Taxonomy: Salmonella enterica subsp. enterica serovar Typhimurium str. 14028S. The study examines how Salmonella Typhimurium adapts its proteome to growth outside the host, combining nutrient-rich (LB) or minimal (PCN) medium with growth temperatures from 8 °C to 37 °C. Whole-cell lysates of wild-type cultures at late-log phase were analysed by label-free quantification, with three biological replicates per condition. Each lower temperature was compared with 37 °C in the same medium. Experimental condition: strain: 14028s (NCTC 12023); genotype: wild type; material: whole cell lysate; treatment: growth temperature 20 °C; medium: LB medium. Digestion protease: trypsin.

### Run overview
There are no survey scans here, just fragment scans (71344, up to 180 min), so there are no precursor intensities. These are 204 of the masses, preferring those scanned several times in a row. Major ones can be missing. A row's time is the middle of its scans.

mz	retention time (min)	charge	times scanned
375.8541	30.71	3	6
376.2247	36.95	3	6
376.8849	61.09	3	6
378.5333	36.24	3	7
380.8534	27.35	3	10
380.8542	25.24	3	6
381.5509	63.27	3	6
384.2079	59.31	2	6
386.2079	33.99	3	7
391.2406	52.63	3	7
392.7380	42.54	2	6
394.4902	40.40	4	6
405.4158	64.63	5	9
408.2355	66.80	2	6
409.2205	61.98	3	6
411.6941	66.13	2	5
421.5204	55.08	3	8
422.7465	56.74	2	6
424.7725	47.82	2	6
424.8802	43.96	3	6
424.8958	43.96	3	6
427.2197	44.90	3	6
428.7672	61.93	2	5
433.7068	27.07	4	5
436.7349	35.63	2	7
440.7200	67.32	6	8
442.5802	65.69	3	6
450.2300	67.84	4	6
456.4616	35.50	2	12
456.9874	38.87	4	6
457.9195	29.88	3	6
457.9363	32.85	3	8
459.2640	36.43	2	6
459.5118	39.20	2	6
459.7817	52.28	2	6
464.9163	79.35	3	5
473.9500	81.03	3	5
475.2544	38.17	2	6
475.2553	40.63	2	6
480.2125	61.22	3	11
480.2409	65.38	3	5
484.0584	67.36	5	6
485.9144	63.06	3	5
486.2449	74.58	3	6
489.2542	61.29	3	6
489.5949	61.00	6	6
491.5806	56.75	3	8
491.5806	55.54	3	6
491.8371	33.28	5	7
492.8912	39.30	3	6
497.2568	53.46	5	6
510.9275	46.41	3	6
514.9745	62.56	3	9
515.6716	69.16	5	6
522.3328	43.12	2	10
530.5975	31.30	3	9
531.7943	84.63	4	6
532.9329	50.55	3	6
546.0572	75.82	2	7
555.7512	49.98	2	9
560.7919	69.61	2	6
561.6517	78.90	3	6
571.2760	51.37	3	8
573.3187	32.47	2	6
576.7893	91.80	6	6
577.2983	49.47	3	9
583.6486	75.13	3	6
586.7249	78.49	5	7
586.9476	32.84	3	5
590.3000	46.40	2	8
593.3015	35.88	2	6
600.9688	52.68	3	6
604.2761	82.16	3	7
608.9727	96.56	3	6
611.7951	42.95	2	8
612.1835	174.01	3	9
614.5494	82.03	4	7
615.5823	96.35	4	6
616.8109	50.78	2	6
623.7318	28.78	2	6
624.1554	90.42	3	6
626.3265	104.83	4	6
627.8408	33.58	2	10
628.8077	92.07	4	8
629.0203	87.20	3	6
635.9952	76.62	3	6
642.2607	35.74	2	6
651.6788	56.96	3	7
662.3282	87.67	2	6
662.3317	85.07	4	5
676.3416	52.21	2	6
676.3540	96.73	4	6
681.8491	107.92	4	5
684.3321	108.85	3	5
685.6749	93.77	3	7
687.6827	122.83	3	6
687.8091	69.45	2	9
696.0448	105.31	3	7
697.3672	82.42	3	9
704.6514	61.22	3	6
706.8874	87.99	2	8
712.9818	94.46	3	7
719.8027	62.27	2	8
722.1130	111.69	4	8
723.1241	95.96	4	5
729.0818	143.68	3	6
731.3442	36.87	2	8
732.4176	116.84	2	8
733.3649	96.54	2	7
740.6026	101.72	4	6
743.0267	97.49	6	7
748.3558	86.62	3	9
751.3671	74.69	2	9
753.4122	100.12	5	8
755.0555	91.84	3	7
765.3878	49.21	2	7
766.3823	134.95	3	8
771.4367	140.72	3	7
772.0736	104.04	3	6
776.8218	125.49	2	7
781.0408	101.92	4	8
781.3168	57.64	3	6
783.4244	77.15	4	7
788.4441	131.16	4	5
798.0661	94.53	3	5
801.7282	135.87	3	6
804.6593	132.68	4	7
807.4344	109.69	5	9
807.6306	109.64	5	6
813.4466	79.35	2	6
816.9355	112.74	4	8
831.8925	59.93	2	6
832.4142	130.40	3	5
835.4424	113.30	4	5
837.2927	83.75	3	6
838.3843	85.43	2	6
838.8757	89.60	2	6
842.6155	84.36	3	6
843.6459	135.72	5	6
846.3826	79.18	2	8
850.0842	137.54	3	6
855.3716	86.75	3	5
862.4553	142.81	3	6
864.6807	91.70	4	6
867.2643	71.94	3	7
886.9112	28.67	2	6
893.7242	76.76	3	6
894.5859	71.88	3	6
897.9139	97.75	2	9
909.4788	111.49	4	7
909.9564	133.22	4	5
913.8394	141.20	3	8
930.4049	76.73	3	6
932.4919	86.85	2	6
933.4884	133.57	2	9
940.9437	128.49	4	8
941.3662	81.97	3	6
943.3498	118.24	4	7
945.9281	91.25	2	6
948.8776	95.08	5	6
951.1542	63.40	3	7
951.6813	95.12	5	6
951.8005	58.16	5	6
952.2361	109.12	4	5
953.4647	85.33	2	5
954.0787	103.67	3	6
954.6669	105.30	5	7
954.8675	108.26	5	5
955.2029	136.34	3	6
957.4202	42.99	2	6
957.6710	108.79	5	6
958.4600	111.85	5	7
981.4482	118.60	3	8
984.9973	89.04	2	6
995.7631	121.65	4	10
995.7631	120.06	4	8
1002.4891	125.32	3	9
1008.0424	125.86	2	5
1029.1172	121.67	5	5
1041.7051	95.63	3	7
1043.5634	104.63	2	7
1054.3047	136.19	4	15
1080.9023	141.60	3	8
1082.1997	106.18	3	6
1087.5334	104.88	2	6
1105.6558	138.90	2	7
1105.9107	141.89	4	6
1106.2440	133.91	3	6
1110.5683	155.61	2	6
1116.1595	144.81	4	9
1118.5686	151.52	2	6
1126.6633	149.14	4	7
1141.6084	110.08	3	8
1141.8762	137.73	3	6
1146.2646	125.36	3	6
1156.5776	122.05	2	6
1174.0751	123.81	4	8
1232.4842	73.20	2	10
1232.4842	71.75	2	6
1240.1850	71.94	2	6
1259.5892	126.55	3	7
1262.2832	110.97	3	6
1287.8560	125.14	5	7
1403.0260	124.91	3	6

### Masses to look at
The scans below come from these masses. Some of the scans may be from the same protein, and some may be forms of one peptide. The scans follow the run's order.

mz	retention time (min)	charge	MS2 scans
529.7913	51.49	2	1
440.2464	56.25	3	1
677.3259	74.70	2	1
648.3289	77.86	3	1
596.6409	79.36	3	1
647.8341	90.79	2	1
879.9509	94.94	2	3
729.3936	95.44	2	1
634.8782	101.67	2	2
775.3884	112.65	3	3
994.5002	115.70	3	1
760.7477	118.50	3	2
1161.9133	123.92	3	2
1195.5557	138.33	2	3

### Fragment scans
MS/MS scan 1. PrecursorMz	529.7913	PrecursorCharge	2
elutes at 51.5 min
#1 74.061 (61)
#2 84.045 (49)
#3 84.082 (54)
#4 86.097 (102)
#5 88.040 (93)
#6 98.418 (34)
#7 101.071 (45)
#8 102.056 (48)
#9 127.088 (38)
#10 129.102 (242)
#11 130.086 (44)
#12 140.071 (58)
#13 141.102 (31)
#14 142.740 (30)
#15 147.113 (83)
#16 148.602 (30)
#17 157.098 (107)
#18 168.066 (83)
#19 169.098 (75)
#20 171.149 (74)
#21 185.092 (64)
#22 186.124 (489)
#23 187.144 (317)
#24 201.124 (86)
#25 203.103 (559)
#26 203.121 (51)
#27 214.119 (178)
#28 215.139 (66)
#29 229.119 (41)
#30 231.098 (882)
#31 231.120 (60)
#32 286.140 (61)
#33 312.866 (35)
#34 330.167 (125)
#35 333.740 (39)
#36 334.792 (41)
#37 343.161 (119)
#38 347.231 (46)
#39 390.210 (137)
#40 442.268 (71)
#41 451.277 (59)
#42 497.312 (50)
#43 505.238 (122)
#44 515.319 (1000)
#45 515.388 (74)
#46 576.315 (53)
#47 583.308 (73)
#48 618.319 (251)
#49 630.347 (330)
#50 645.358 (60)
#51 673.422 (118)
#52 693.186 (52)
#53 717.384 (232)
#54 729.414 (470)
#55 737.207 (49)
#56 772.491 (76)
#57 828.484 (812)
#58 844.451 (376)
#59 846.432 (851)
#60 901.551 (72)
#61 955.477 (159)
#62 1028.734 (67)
Peptide: TEVVDPATVK - 0.99
Protein: Glutathione-binding protein GsiB (gsiB, Q8ZQM3)
Annotation: a1 = 74.061, Imm-E-H2O = 84.045, Imm-K-NH3 = 84.082, Imm-D = 88.040, Imm-E = 102.056, y1-H2O = 129.102, y1-NH3 = 130.086, internal PA-CO = 141.102, y1 = 147.113, internal PA = 169.098, internal TV = 201.124, a2 = 203.103, internal EV = 229.119, b2 = 231.098, b3 = 330.167, y3 = 347.231, y5-H2O = 497.312, y5 = 515.319, y6 = 630.347, y7 = 729.414, y8 = 828.484
Probable second peptide in the scan: NVEVLDSGAR [z=2] - b2 = 214.119, b3 = 343.161, y4 = 390.210, y5 = 505.238, y6 = 618.319, y8 = 846.432

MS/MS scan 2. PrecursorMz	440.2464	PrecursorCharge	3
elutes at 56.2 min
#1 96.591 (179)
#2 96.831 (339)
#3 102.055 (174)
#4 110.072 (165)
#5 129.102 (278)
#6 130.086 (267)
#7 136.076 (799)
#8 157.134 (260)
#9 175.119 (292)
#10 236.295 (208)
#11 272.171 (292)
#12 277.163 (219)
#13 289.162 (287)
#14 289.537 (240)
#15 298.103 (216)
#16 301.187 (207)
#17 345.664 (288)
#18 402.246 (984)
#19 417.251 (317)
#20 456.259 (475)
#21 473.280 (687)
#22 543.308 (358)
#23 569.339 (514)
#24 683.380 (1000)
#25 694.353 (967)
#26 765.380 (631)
Peptide: VREALNYAINR - 0.99
Protein: Glutathione-binding protein GsiB (gsiB, Q8ZQM3)
Annotation: Imm-E = 102.055, Imm-Y = 136.076, y1 = 175.119, y2 = 289.162, y3 = 402.246, b4 = 456.259, y4 = 473.280, b5 = 569.339, b6 = 683.380

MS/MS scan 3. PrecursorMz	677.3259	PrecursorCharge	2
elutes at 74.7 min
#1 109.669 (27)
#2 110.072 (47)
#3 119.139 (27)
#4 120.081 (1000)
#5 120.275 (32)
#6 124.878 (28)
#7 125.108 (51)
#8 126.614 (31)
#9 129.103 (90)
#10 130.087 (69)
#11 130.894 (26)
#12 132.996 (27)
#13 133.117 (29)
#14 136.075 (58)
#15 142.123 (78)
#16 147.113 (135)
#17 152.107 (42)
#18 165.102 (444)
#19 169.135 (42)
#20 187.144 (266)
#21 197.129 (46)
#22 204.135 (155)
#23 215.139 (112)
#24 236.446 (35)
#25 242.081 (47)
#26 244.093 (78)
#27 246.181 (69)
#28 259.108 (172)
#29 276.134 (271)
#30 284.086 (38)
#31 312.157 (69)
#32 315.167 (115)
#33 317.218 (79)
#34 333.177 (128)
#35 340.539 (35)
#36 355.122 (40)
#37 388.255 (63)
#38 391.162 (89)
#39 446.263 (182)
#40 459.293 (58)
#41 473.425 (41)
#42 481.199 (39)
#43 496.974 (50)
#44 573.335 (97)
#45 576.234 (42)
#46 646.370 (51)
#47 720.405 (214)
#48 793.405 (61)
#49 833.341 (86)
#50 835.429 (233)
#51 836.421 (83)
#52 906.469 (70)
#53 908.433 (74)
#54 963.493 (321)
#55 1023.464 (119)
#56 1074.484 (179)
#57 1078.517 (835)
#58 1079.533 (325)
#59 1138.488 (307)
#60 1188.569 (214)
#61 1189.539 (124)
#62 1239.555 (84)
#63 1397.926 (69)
Peptide: FQDGADFNAAAVK - 0.99
Protein: Glutathione-binding protein GsiB (gsiB, Q8ZQM3)
Annotation: Imm-F = 120.081, y1-H2O = 129.103, y1-NH3 = 130.087, y1 = 147.113, internal QD = 244.093, y2 = 246.181, b2-NH3 = 259.108, b2 = 276.134, y3 = 317.218, y4 = 388.255, b3 = 391.162, y5 = 459.293, y6 = 573.335, y7 = 720.405, y8 = 835.429, y9 = 906.469, y10 = 963.493, y11 = 1078.517, y12-H2O = 1188.569
Probable second peptide in the scan: LTDDDM(ox)TVIEGK [z=2] - y2 = 204.135, b2 = 215.139, y3 = 333.177, y4 = 446.263, y9 = 1023.464, y10 = 1138.488

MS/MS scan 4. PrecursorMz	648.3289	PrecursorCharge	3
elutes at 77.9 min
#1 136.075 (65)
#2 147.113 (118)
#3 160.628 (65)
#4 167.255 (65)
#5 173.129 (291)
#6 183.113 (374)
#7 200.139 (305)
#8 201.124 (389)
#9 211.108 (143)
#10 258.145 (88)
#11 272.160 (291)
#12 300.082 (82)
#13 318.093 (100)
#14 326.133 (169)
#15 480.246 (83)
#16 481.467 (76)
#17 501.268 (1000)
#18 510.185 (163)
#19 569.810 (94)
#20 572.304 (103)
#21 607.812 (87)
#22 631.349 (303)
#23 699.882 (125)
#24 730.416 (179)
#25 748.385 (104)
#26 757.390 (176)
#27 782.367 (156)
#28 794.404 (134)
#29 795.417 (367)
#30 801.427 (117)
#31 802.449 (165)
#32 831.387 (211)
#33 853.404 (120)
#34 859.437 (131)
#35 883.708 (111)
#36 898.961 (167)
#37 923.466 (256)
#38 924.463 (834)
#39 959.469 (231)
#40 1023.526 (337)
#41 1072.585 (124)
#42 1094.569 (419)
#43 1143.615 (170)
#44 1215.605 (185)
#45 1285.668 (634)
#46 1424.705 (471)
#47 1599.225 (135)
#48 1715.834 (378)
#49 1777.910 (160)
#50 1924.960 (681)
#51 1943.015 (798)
Peptide: QVDSDLAAALKTNDPQEK - 0.99
Protein: Glutathione-binding protein GsiB (gsiB, Q8ZQM3)
Annotation: y1 = 147.113, a2 = 200.139, b2-NH3 = 211.108, y2-H2O = 258.145, internal DSD-H2O = 300.082, internal DSD = 318.093, b3-NH3 = 326.133, y8++ = 480.246, y4 = 501.268, y10++ = 572.304, y11++ = 607.812, y13++ = 699.882, y14-H2O++ = 748.385, y14++ = 757.390, b8-H2O = 782.367, y7 = 831.387, b9-H2O = 853.404, y17-H2O++ = 898.961, y8 = 959.469, b11-H2O = 1094.569, y10 = 1143.615, y12 = 1285.668, b14-H2O = 1424.705, y16 = 1715.834

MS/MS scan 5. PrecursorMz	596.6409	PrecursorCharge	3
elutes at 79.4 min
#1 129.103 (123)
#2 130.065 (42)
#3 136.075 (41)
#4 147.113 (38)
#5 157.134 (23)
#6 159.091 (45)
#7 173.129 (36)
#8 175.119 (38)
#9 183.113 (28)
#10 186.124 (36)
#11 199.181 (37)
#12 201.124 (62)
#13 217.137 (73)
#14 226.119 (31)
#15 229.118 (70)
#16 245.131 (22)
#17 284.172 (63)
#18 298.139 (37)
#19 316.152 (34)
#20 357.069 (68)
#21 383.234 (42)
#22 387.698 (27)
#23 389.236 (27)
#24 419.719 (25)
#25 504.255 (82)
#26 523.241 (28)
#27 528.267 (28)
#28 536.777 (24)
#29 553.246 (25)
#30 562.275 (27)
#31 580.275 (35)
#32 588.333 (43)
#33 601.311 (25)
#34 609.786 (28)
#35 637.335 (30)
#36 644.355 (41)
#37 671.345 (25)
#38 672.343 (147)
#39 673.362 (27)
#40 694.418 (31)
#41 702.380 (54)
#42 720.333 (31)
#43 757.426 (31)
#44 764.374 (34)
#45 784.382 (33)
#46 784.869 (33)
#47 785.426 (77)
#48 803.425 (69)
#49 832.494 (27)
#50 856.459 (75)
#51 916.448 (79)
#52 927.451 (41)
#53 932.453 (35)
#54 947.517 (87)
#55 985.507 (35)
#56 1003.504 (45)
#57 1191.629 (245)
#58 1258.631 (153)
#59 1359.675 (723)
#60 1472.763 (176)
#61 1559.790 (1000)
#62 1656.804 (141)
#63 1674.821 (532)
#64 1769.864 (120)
Peptide: LDSITWRPVTDNNTR - 0.99
Protein: Glutathione-binding protein GsiB (gsiB, Q8ZQM3)
Annotation: Imm-W = 159.091, y1 = 175.119, a2 = 201.124, b2 = 229.118, b3-H2O = 298.139, b3 = 316.152, y4 = 504.255, y9-NH3++ = 528.267, y9++ = 536.777, y11-H2O++ = 671.345, y6 = 720.333, y8 = 916.448, y10 = 1258.631, y11 = 1359.675, y12 = 1472.763, y13 = 1559.790, y14-H2O = 1656.804, y14 = 1674.821

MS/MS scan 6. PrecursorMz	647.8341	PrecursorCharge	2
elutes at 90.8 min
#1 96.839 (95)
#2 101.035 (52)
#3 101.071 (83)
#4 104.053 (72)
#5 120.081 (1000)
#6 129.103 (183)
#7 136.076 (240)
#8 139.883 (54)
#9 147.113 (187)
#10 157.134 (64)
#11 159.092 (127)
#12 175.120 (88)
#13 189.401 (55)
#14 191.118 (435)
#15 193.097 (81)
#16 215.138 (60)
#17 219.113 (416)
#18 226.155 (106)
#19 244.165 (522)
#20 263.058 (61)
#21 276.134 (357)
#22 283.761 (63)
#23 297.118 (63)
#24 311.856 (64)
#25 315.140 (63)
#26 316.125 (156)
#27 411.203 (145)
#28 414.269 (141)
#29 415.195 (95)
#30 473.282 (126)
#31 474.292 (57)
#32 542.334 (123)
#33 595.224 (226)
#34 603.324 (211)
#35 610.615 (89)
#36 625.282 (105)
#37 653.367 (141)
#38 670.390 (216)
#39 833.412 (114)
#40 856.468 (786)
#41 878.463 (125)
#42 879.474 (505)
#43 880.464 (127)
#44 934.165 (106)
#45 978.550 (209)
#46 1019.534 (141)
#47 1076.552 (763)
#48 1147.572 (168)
Peptide: FAGYWQQGLPK - 0.99
Protein: Glutathione-binding protein GsiB (gsiB, Q8ZQM3)
Annotation: Imm-Q = 101.071, Imm-F = 120.081, y1-H2O = 129.103, Imm-Y = 136.076, y1 = 147.113, Imm-W = 159.092, a2 = 191.118, b2 = 219.113, y2-H2O = 226.155, y2 = 244.165, b3 = 276.134, y4 = 414.269, y5 = 542.334, b5 = 625.282, y6-NH3 = 653.367, y6 = 670.390, y7 = 856.468, y8 = 1019.534, y9 = 1076.552

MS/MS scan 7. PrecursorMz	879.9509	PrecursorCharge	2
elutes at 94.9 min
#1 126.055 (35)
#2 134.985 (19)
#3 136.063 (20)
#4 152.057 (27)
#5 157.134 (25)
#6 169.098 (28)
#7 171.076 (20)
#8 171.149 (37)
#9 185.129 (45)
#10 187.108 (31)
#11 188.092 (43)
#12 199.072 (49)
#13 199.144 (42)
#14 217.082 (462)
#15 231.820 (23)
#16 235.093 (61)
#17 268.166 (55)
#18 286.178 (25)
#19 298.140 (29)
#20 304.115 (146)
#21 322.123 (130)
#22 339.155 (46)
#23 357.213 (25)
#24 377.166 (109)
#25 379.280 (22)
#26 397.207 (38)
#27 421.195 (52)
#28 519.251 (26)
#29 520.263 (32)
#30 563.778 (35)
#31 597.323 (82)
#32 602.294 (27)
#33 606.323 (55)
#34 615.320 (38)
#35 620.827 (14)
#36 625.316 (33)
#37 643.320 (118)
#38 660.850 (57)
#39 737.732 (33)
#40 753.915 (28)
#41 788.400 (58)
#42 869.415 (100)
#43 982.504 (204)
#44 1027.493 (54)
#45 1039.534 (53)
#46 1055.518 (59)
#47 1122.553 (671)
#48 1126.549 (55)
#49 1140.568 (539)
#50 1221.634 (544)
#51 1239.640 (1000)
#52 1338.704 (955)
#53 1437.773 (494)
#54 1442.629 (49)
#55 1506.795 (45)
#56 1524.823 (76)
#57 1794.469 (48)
Peptide: IASFSHPEIGTVVVSES - 0.99
Protein: Rho-binding antiterminator (rof, A0A0F6AX41)
Annotation: a2 = 157.134, internal VS-H2O = 169.098, internal VV-CO = 171.149, b2 = 185.129, internal VS = 187.108, internal VV = 199.144, y2-H2O = 217.082, y2 = 235.093, internal VVS-H2O = 268.166, internal VVS = 286.178, y3-H2O = 304.115, y3 = 322.123, internal GTVV = 357.213, internal PEIG = 397.207, y4 = 421.195, y5 = 520.263, internal PEIGTV = 597.323, b6-H2O = 625.316, b6 = 643.320, b13-H2O++ = 660.850, b15-H2O++ = 753.915, b8 = 869.415, b9 = 982.504, b10 = 1039.534, b11-H2O = 1122.553, b11 = 1140.568, b12-H2O = 1221.634, b12 = 1239.640, b13 = 1338.704, b14 = 1437.773, b15-H2O = 1506.795, b15 = 1524.823

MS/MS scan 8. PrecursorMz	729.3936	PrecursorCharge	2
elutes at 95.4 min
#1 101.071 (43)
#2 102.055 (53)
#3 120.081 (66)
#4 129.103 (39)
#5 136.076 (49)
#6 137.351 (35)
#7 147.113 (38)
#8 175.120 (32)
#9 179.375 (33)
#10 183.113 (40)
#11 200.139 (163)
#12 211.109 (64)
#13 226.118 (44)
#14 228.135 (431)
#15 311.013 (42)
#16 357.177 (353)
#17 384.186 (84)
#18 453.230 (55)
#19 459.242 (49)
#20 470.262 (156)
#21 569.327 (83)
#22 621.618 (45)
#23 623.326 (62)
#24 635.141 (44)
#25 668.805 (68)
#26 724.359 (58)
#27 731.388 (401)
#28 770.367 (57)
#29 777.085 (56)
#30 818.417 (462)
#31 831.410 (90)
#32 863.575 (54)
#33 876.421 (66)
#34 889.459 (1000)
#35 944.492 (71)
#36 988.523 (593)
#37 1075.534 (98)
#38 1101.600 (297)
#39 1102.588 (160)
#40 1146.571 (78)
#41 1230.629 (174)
Peptide: NLELVASPSIMQR - 0.99
Protein: Glutathione-binding protein GsiB (gsiB, Q8ZQM3)
Annotation: Imm-Q = 101.071, Imm-E = 102.055, y1 = 175.120, a2 = 200.139, b2-NH3 = 211.109, b2 = 228.135, b3 = 357.177, b4-NH3 = 453.230, b4 = 470.262, b5 = 569.327, y6 = 731.388, y7 = 818.417, y8 = 889.459, y9 = 988.523, y10 = 1101.600

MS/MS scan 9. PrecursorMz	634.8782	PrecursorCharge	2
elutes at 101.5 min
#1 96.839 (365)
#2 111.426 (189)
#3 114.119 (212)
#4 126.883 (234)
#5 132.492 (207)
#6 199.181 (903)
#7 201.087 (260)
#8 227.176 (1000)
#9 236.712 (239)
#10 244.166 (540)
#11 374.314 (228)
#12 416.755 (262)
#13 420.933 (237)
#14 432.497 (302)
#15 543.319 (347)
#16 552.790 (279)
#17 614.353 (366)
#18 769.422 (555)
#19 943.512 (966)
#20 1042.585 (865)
Peptide: LLVSELAGIEPK - 0.90
Protein: Alanine--tRNA ligase (alaS, Q8ZMK6)
Annotation: a2 = 199.181, b2 = 227.176, y2 = 244.166, y5 = 543.319, y6 = 614.353, y9 = 943.512, y10 = 1042.585

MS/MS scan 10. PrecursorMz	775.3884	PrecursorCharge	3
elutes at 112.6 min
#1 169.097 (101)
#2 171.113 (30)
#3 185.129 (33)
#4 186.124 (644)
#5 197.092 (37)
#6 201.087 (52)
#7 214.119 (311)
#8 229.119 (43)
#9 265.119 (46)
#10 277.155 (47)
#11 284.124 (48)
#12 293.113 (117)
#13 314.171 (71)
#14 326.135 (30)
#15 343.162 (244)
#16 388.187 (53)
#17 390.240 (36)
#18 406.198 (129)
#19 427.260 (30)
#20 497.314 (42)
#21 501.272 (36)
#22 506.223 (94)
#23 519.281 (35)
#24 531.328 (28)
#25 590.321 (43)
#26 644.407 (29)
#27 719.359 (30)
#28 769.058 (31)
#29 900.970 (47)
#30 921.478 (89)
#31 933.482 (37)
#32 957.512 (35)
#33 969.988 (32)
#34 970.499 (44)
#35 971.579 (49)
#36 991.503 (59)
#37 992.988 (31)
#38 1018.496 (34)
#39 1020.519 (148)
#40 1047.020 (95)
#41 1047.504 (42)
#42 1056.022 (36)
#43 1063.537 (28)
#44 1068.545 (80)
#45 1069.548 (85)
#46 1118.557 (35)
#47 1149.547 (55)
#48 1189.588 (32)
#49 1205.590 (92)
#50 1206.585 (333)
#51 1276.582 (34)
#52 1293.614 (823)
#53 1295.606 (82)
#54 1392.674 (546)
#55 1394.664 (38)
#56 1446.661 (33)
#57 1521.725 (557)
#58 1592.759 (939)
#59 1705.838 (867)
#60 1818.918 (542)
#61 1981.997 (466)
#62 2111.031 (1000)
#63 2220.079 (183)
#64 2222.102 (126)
Peptide: NVEYLLAEVSGESC(cam)ELRLDK - 0.99
Protein: Rho-binding antiterminator (rof, A0A0F6AX41)
Annotation: internal LA = 185.129, a2 = 186.124, b2-NH3 = 197.092, internal AE = 201.087, b2 = 214.119, internal VE = 229.119, internal EY-CO = 265.119, internal YL = 277.155, internal EY = 293.113, internal LAE = 314.171, b3-NH3 = 326.135, b3 = 343.162, internal EYL-H2O = 388.187, internal YLL = 390.240, internal EYL = 406.198, b4 = 506.223, internal EYLL = 519.281, y4 = 531.328, y5 = 644.407, y16-H2O++ = 900.970, y7 = 933.482, y17++ = 991.503, y8 = 1020.519, y18-H2O++ = 1047.020, y18-NH3++ = 1047.504, y18++ = 1056.022, b10 = 1118.557, y9 = 1149.547, y10 = 1206.585, y11-NH3 = 1276.582, y11 = 1293.614, y12 = 1392.674, y13 = 1521.725, y14 = 1592.759, y15 = 1705.838, y16 = 1818.918, y17 = 1981.997, y18 = 2111.031

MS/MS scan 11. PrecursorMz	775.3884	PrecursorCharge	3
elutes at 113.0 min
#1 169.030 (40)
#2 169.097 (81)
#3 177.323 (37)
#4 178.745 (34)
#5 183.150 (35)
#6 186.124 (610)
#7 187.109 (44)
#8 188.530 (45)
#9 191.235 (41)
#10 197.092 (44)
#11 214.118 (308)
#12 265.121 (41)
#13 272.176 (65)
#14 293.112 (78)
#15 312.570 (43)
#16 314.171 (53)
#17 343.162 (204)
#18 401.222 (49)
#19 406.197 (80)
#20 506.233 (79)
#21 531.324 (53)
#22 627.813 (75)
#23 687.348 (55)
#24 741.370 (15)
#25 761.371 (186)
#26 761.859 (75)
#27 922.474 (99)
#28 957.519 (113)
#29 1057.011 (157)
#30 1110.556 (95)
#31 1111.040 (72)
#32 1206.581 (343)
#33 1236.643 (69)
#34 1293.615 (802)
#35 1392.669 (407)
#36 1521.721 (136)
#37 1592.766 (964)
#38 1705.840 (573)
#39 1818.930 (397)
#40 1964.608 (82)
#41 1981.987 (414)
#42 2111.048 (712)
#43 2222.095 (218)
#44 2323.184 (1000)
Same precursor as scan 10 and at about the same time. Recurring here: that scan's y11, y12, y13, y14, y15, y16, y17 and y18.
Peptide: NVEYLLAEVSGESC(cam)ELRLDK - 0.99
Protein: Rho-binding antiterminator (rof, A0A0F6AX41)
Annotation: internal VS-H2O = 169.097, a2 = 186.124, internal VS = 187.109, b2-NH3 = 197.092, b2 = 214.118, internal EY-CO = 265.121, internal EY = 293.112, internal LAE = 314.171, b3 = 343.162, internal EYL = 406.197, b4 = 506.233, y4 = 531.324, y13++ = 761.371, y10 = 1206.581, y11 = 1293.615, y12 = 1392.669, y13 = 1521.721, y14 = 1592.766, y15 = 1705.840, y16 = 1818.930, y17 = 1981.987, y18 = 2111.048

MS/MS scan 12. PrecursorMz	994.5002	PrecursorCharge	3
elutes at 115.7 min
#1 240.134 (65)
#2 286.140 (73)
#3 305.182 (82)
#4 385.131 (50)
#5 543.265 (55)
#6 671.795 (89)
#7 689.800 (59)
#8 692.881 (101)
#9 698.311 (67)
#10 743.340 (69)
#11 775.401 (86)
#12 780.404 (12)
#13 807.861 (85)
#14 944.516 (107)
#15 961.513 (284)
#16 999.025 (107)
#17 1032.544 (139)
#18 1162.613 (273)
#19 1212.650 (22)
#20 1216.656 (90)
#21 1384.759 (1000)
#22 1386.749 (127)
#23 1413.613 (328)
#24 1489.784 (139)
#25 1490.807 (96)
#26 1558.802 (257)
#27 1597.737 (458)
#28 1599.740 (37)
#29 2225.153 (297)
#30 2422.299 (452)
Peptide: GGGRPDMAQAGGTDAAALPAALASVQGWVSAK - 0.90
Protein: Alanine--tRNA ligase (alaS, Q8ZMK6)
Annotation: internal PAA = 240.134, y3 = 305.182, b15++ = 671.795, y14++ = 692.881, b16-H2O++ = 698.311, y7 = 775.401, y9 = 961.513, y10 = 1032.544, y12 = 1216.656, y14 = 1384.759, b16 = 1413.613, b18 = 1597.737

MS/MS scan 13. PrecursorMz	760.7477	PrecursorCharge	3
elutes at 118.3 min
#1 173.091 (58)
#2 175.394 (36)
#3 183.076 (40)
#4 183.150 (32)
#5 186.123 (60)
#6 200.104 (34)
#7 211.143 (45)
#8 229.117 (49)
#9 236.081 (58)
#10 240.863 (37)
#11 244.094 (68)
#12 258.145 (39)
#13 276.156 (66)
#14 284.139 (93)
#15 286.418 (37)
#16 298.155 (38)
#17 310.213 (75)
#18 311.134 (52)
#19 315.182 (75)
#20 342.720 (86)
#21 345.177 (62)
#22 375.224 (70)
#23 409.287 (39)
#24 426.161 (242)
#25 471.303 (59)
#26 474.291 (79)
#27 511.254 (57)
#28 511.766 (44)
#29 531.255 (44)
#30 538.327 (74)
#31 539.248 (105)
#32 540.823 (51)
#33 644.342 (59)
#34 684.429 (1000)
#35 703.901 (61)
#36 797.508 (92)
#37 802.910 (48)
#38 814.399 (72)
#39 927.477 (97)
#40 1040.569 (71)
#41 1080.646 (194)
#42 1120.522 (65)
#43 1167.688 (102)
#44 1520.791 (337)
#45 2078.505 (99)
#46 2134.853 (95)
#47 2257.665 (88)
Peptide: EAQDIIWKESPWIPLVVEK - 0.90
Protein: Glutathione-binding protein GsiB (gsiB, Q8ZQM3)
Annotation: a2 = 173.091, b2-H2O = 183.076, internal IP-CO = 183.150, internal AQ = 200.104, internal IP = 211.143, internal DI = 229.117, internal QD = 244.094, y2-H2O = 258.145, y2 = 276.156, internal PW = 284.139, internal PLV = 310.213, b3-H2O = 311.134, internal WK = 315.182, y6++ = 342.720, internal KES = 345.177, y3 = 375.224, b4-H2O = 426.161, y4 = 474.291, internal WKES = 531.255, internal PLVVE = 538.327, b5-H2O = 539.248, y9++ = 540.823, y6 = 684.429, y12-H2O++ = 703.901, y7 = 797.508, y17++ = 1040.569, y9 = 1080.646, y10 = 1167.688

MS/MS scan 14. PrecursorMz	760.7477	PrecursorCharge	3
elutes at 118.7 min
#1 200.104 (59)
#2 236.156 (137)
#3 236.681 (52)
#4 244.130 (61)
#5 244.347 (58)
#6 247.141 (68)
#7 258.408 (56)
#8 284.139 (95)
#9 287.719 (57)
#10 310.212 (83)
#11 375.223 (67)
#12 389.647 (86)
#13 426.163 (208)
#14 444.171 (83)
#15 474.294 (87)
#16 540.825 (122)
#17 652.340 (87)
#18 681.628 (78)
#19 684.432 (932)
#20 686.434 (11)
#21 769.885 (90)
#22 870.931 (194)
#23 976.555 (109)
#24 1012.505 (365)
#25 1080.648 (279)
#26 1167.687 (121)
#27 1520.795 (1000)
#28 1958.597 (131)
Same precursor as scan 13 and at about the same time. Recurring here: scan 13's y3, y4, y6, y9, y9++ and y10.
Peptide: EAQDIIWKESPWIPLVVEK - 0.90
Protein: Glutathione-binding protein GsiB (gsiB, Q8ZQM3)
Annotation: internal AQ = 200.104, internal PW = 284.139, internal PLV = 310.212, y3 = 375.223, b4-H2O = 426.163, b4 = 444.171, y4 = 474.294, y9++ = 540.825, b6-H2O = 652.340, y6 = 684.432, y16++ = 976.555, y9 = 1080.648, y10 = 1167.687

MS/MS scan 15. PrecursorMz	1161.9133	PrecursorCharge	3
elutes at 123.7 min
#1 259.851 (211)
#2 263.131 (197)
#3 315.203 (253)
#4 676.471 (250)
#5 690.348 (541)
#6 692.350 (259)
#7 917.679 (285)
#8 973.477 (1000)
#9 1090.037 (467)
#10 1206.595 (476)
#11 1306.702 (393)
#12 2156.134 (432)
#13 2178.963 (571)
Peptide: VAFAGYATPATGVVPPSIAYAQSYQPWPYDPAK - 0.60
Protein: Glutathione-binding protein GsiB (gsiB, Q8ZQM3), if the peptide is right
Annotation: y3 = 315.203, y6 = 690.348, y8 = 973.477, y19++ = 1090.037

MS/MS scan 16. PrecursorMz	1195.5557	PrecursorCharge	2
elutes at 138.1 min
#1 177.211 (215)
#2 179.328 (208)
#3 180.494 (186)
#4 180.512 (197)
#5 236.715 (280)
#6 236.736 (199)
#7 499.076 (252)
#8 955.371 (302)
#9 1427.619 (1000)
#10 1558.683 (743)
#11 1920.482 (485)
Peptide: NLTGFWIMPDTGFSFDDADLK - 0.60
Protein: Glutathione-binding protein GsiB (gsiB, Q8ZQM3), if the peptide is right
Annotation: y13 = 1427.619, y14 = 1558.683

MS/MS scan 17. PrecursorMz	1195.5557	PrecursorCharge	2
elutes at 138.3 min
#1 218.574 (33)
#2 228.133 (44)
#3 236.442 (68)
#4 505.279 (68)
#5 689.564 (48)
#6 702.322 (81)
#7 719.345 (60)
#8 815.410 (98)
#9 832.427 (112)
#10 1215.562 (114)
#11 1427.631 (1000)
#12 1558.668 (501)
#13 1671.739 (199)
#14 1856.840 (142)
Peptide: NLTGFWIMPDTGFSFDDADLK - 0.90
Protein: Glutathione-binding protein GsiB (gsiB, Q8ZQM3)
Annotation: b2 = 228.133, b6-NH3 = 702.322, b6 = 719.345, b7-NH3 = 815.410, b7 = 832.427, y11 = 1215.562, y13 = 1427.631, y14 = 1558.668, y15 = 1671.739

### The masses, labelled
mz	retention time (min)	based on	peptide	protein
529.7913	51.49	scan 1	TEVVDPATVK	gsiB
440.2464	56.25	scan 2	VREALNYAINR	gsiB
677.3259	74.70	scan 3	FQDGADFNAAAVK	gsiB
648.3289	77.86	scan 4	QVDSDLAAALKTNDPQEK	gsiB
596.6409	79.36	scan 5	LDSITWRPVTDNNTR	gsiB
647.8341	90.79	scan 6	FAGYWQQGLPK	gsiB
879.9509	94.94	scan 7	IASFSHPEIGTVVVSES	rof
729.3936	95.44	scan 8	NLELVASPSIMQR	gsiB
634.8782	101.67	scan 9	LLVSELAGIEPK	alaS
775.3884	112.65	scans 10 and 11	NVEYLLAEVSGESC(cam)ELRLDK	rof
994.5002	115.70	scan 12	GGGRPDMAQAGGTDAAALPAALASVQGWVSAK	alaS
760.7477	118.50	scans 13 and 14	EAQDIIWKESPWIPLVVEK	gsiB
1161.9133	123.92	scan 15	VAFAGYATPATGVVPPSIAYAQSYQPWPYDPAK (uncertain)	gsiB, if the peptide is right
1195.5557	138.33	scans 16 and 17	NLTGFWIMPDTGFSFDDADLK	gsiB

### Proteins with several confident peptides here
- Scans 1, 2, 3, 4, 5, 6, 8, 13, 14 and 17: 9 peptides of Glutathione-binding protein GsiB (gsiB, Q8ZQM3). These scans cover residues 98-110, 135-144, 204-229, 257-269, 285-295, 443-460, 466-484 and 492-512 of its 512 residues. Scans 15 and 16 may belong here too.
- Scans 7, 10 and 11: 2 peptides of Rho-binding antiterminator (rof, A0A0F6AX41). These scans cover residues 50-86 of its 86 residues.
- Scans 9 and 12: 2 peptides of Alanine--tRNA ligase (alaS, Q8ZMK6). These scans cover residues 773-784 and 843-874 of its 876 residues.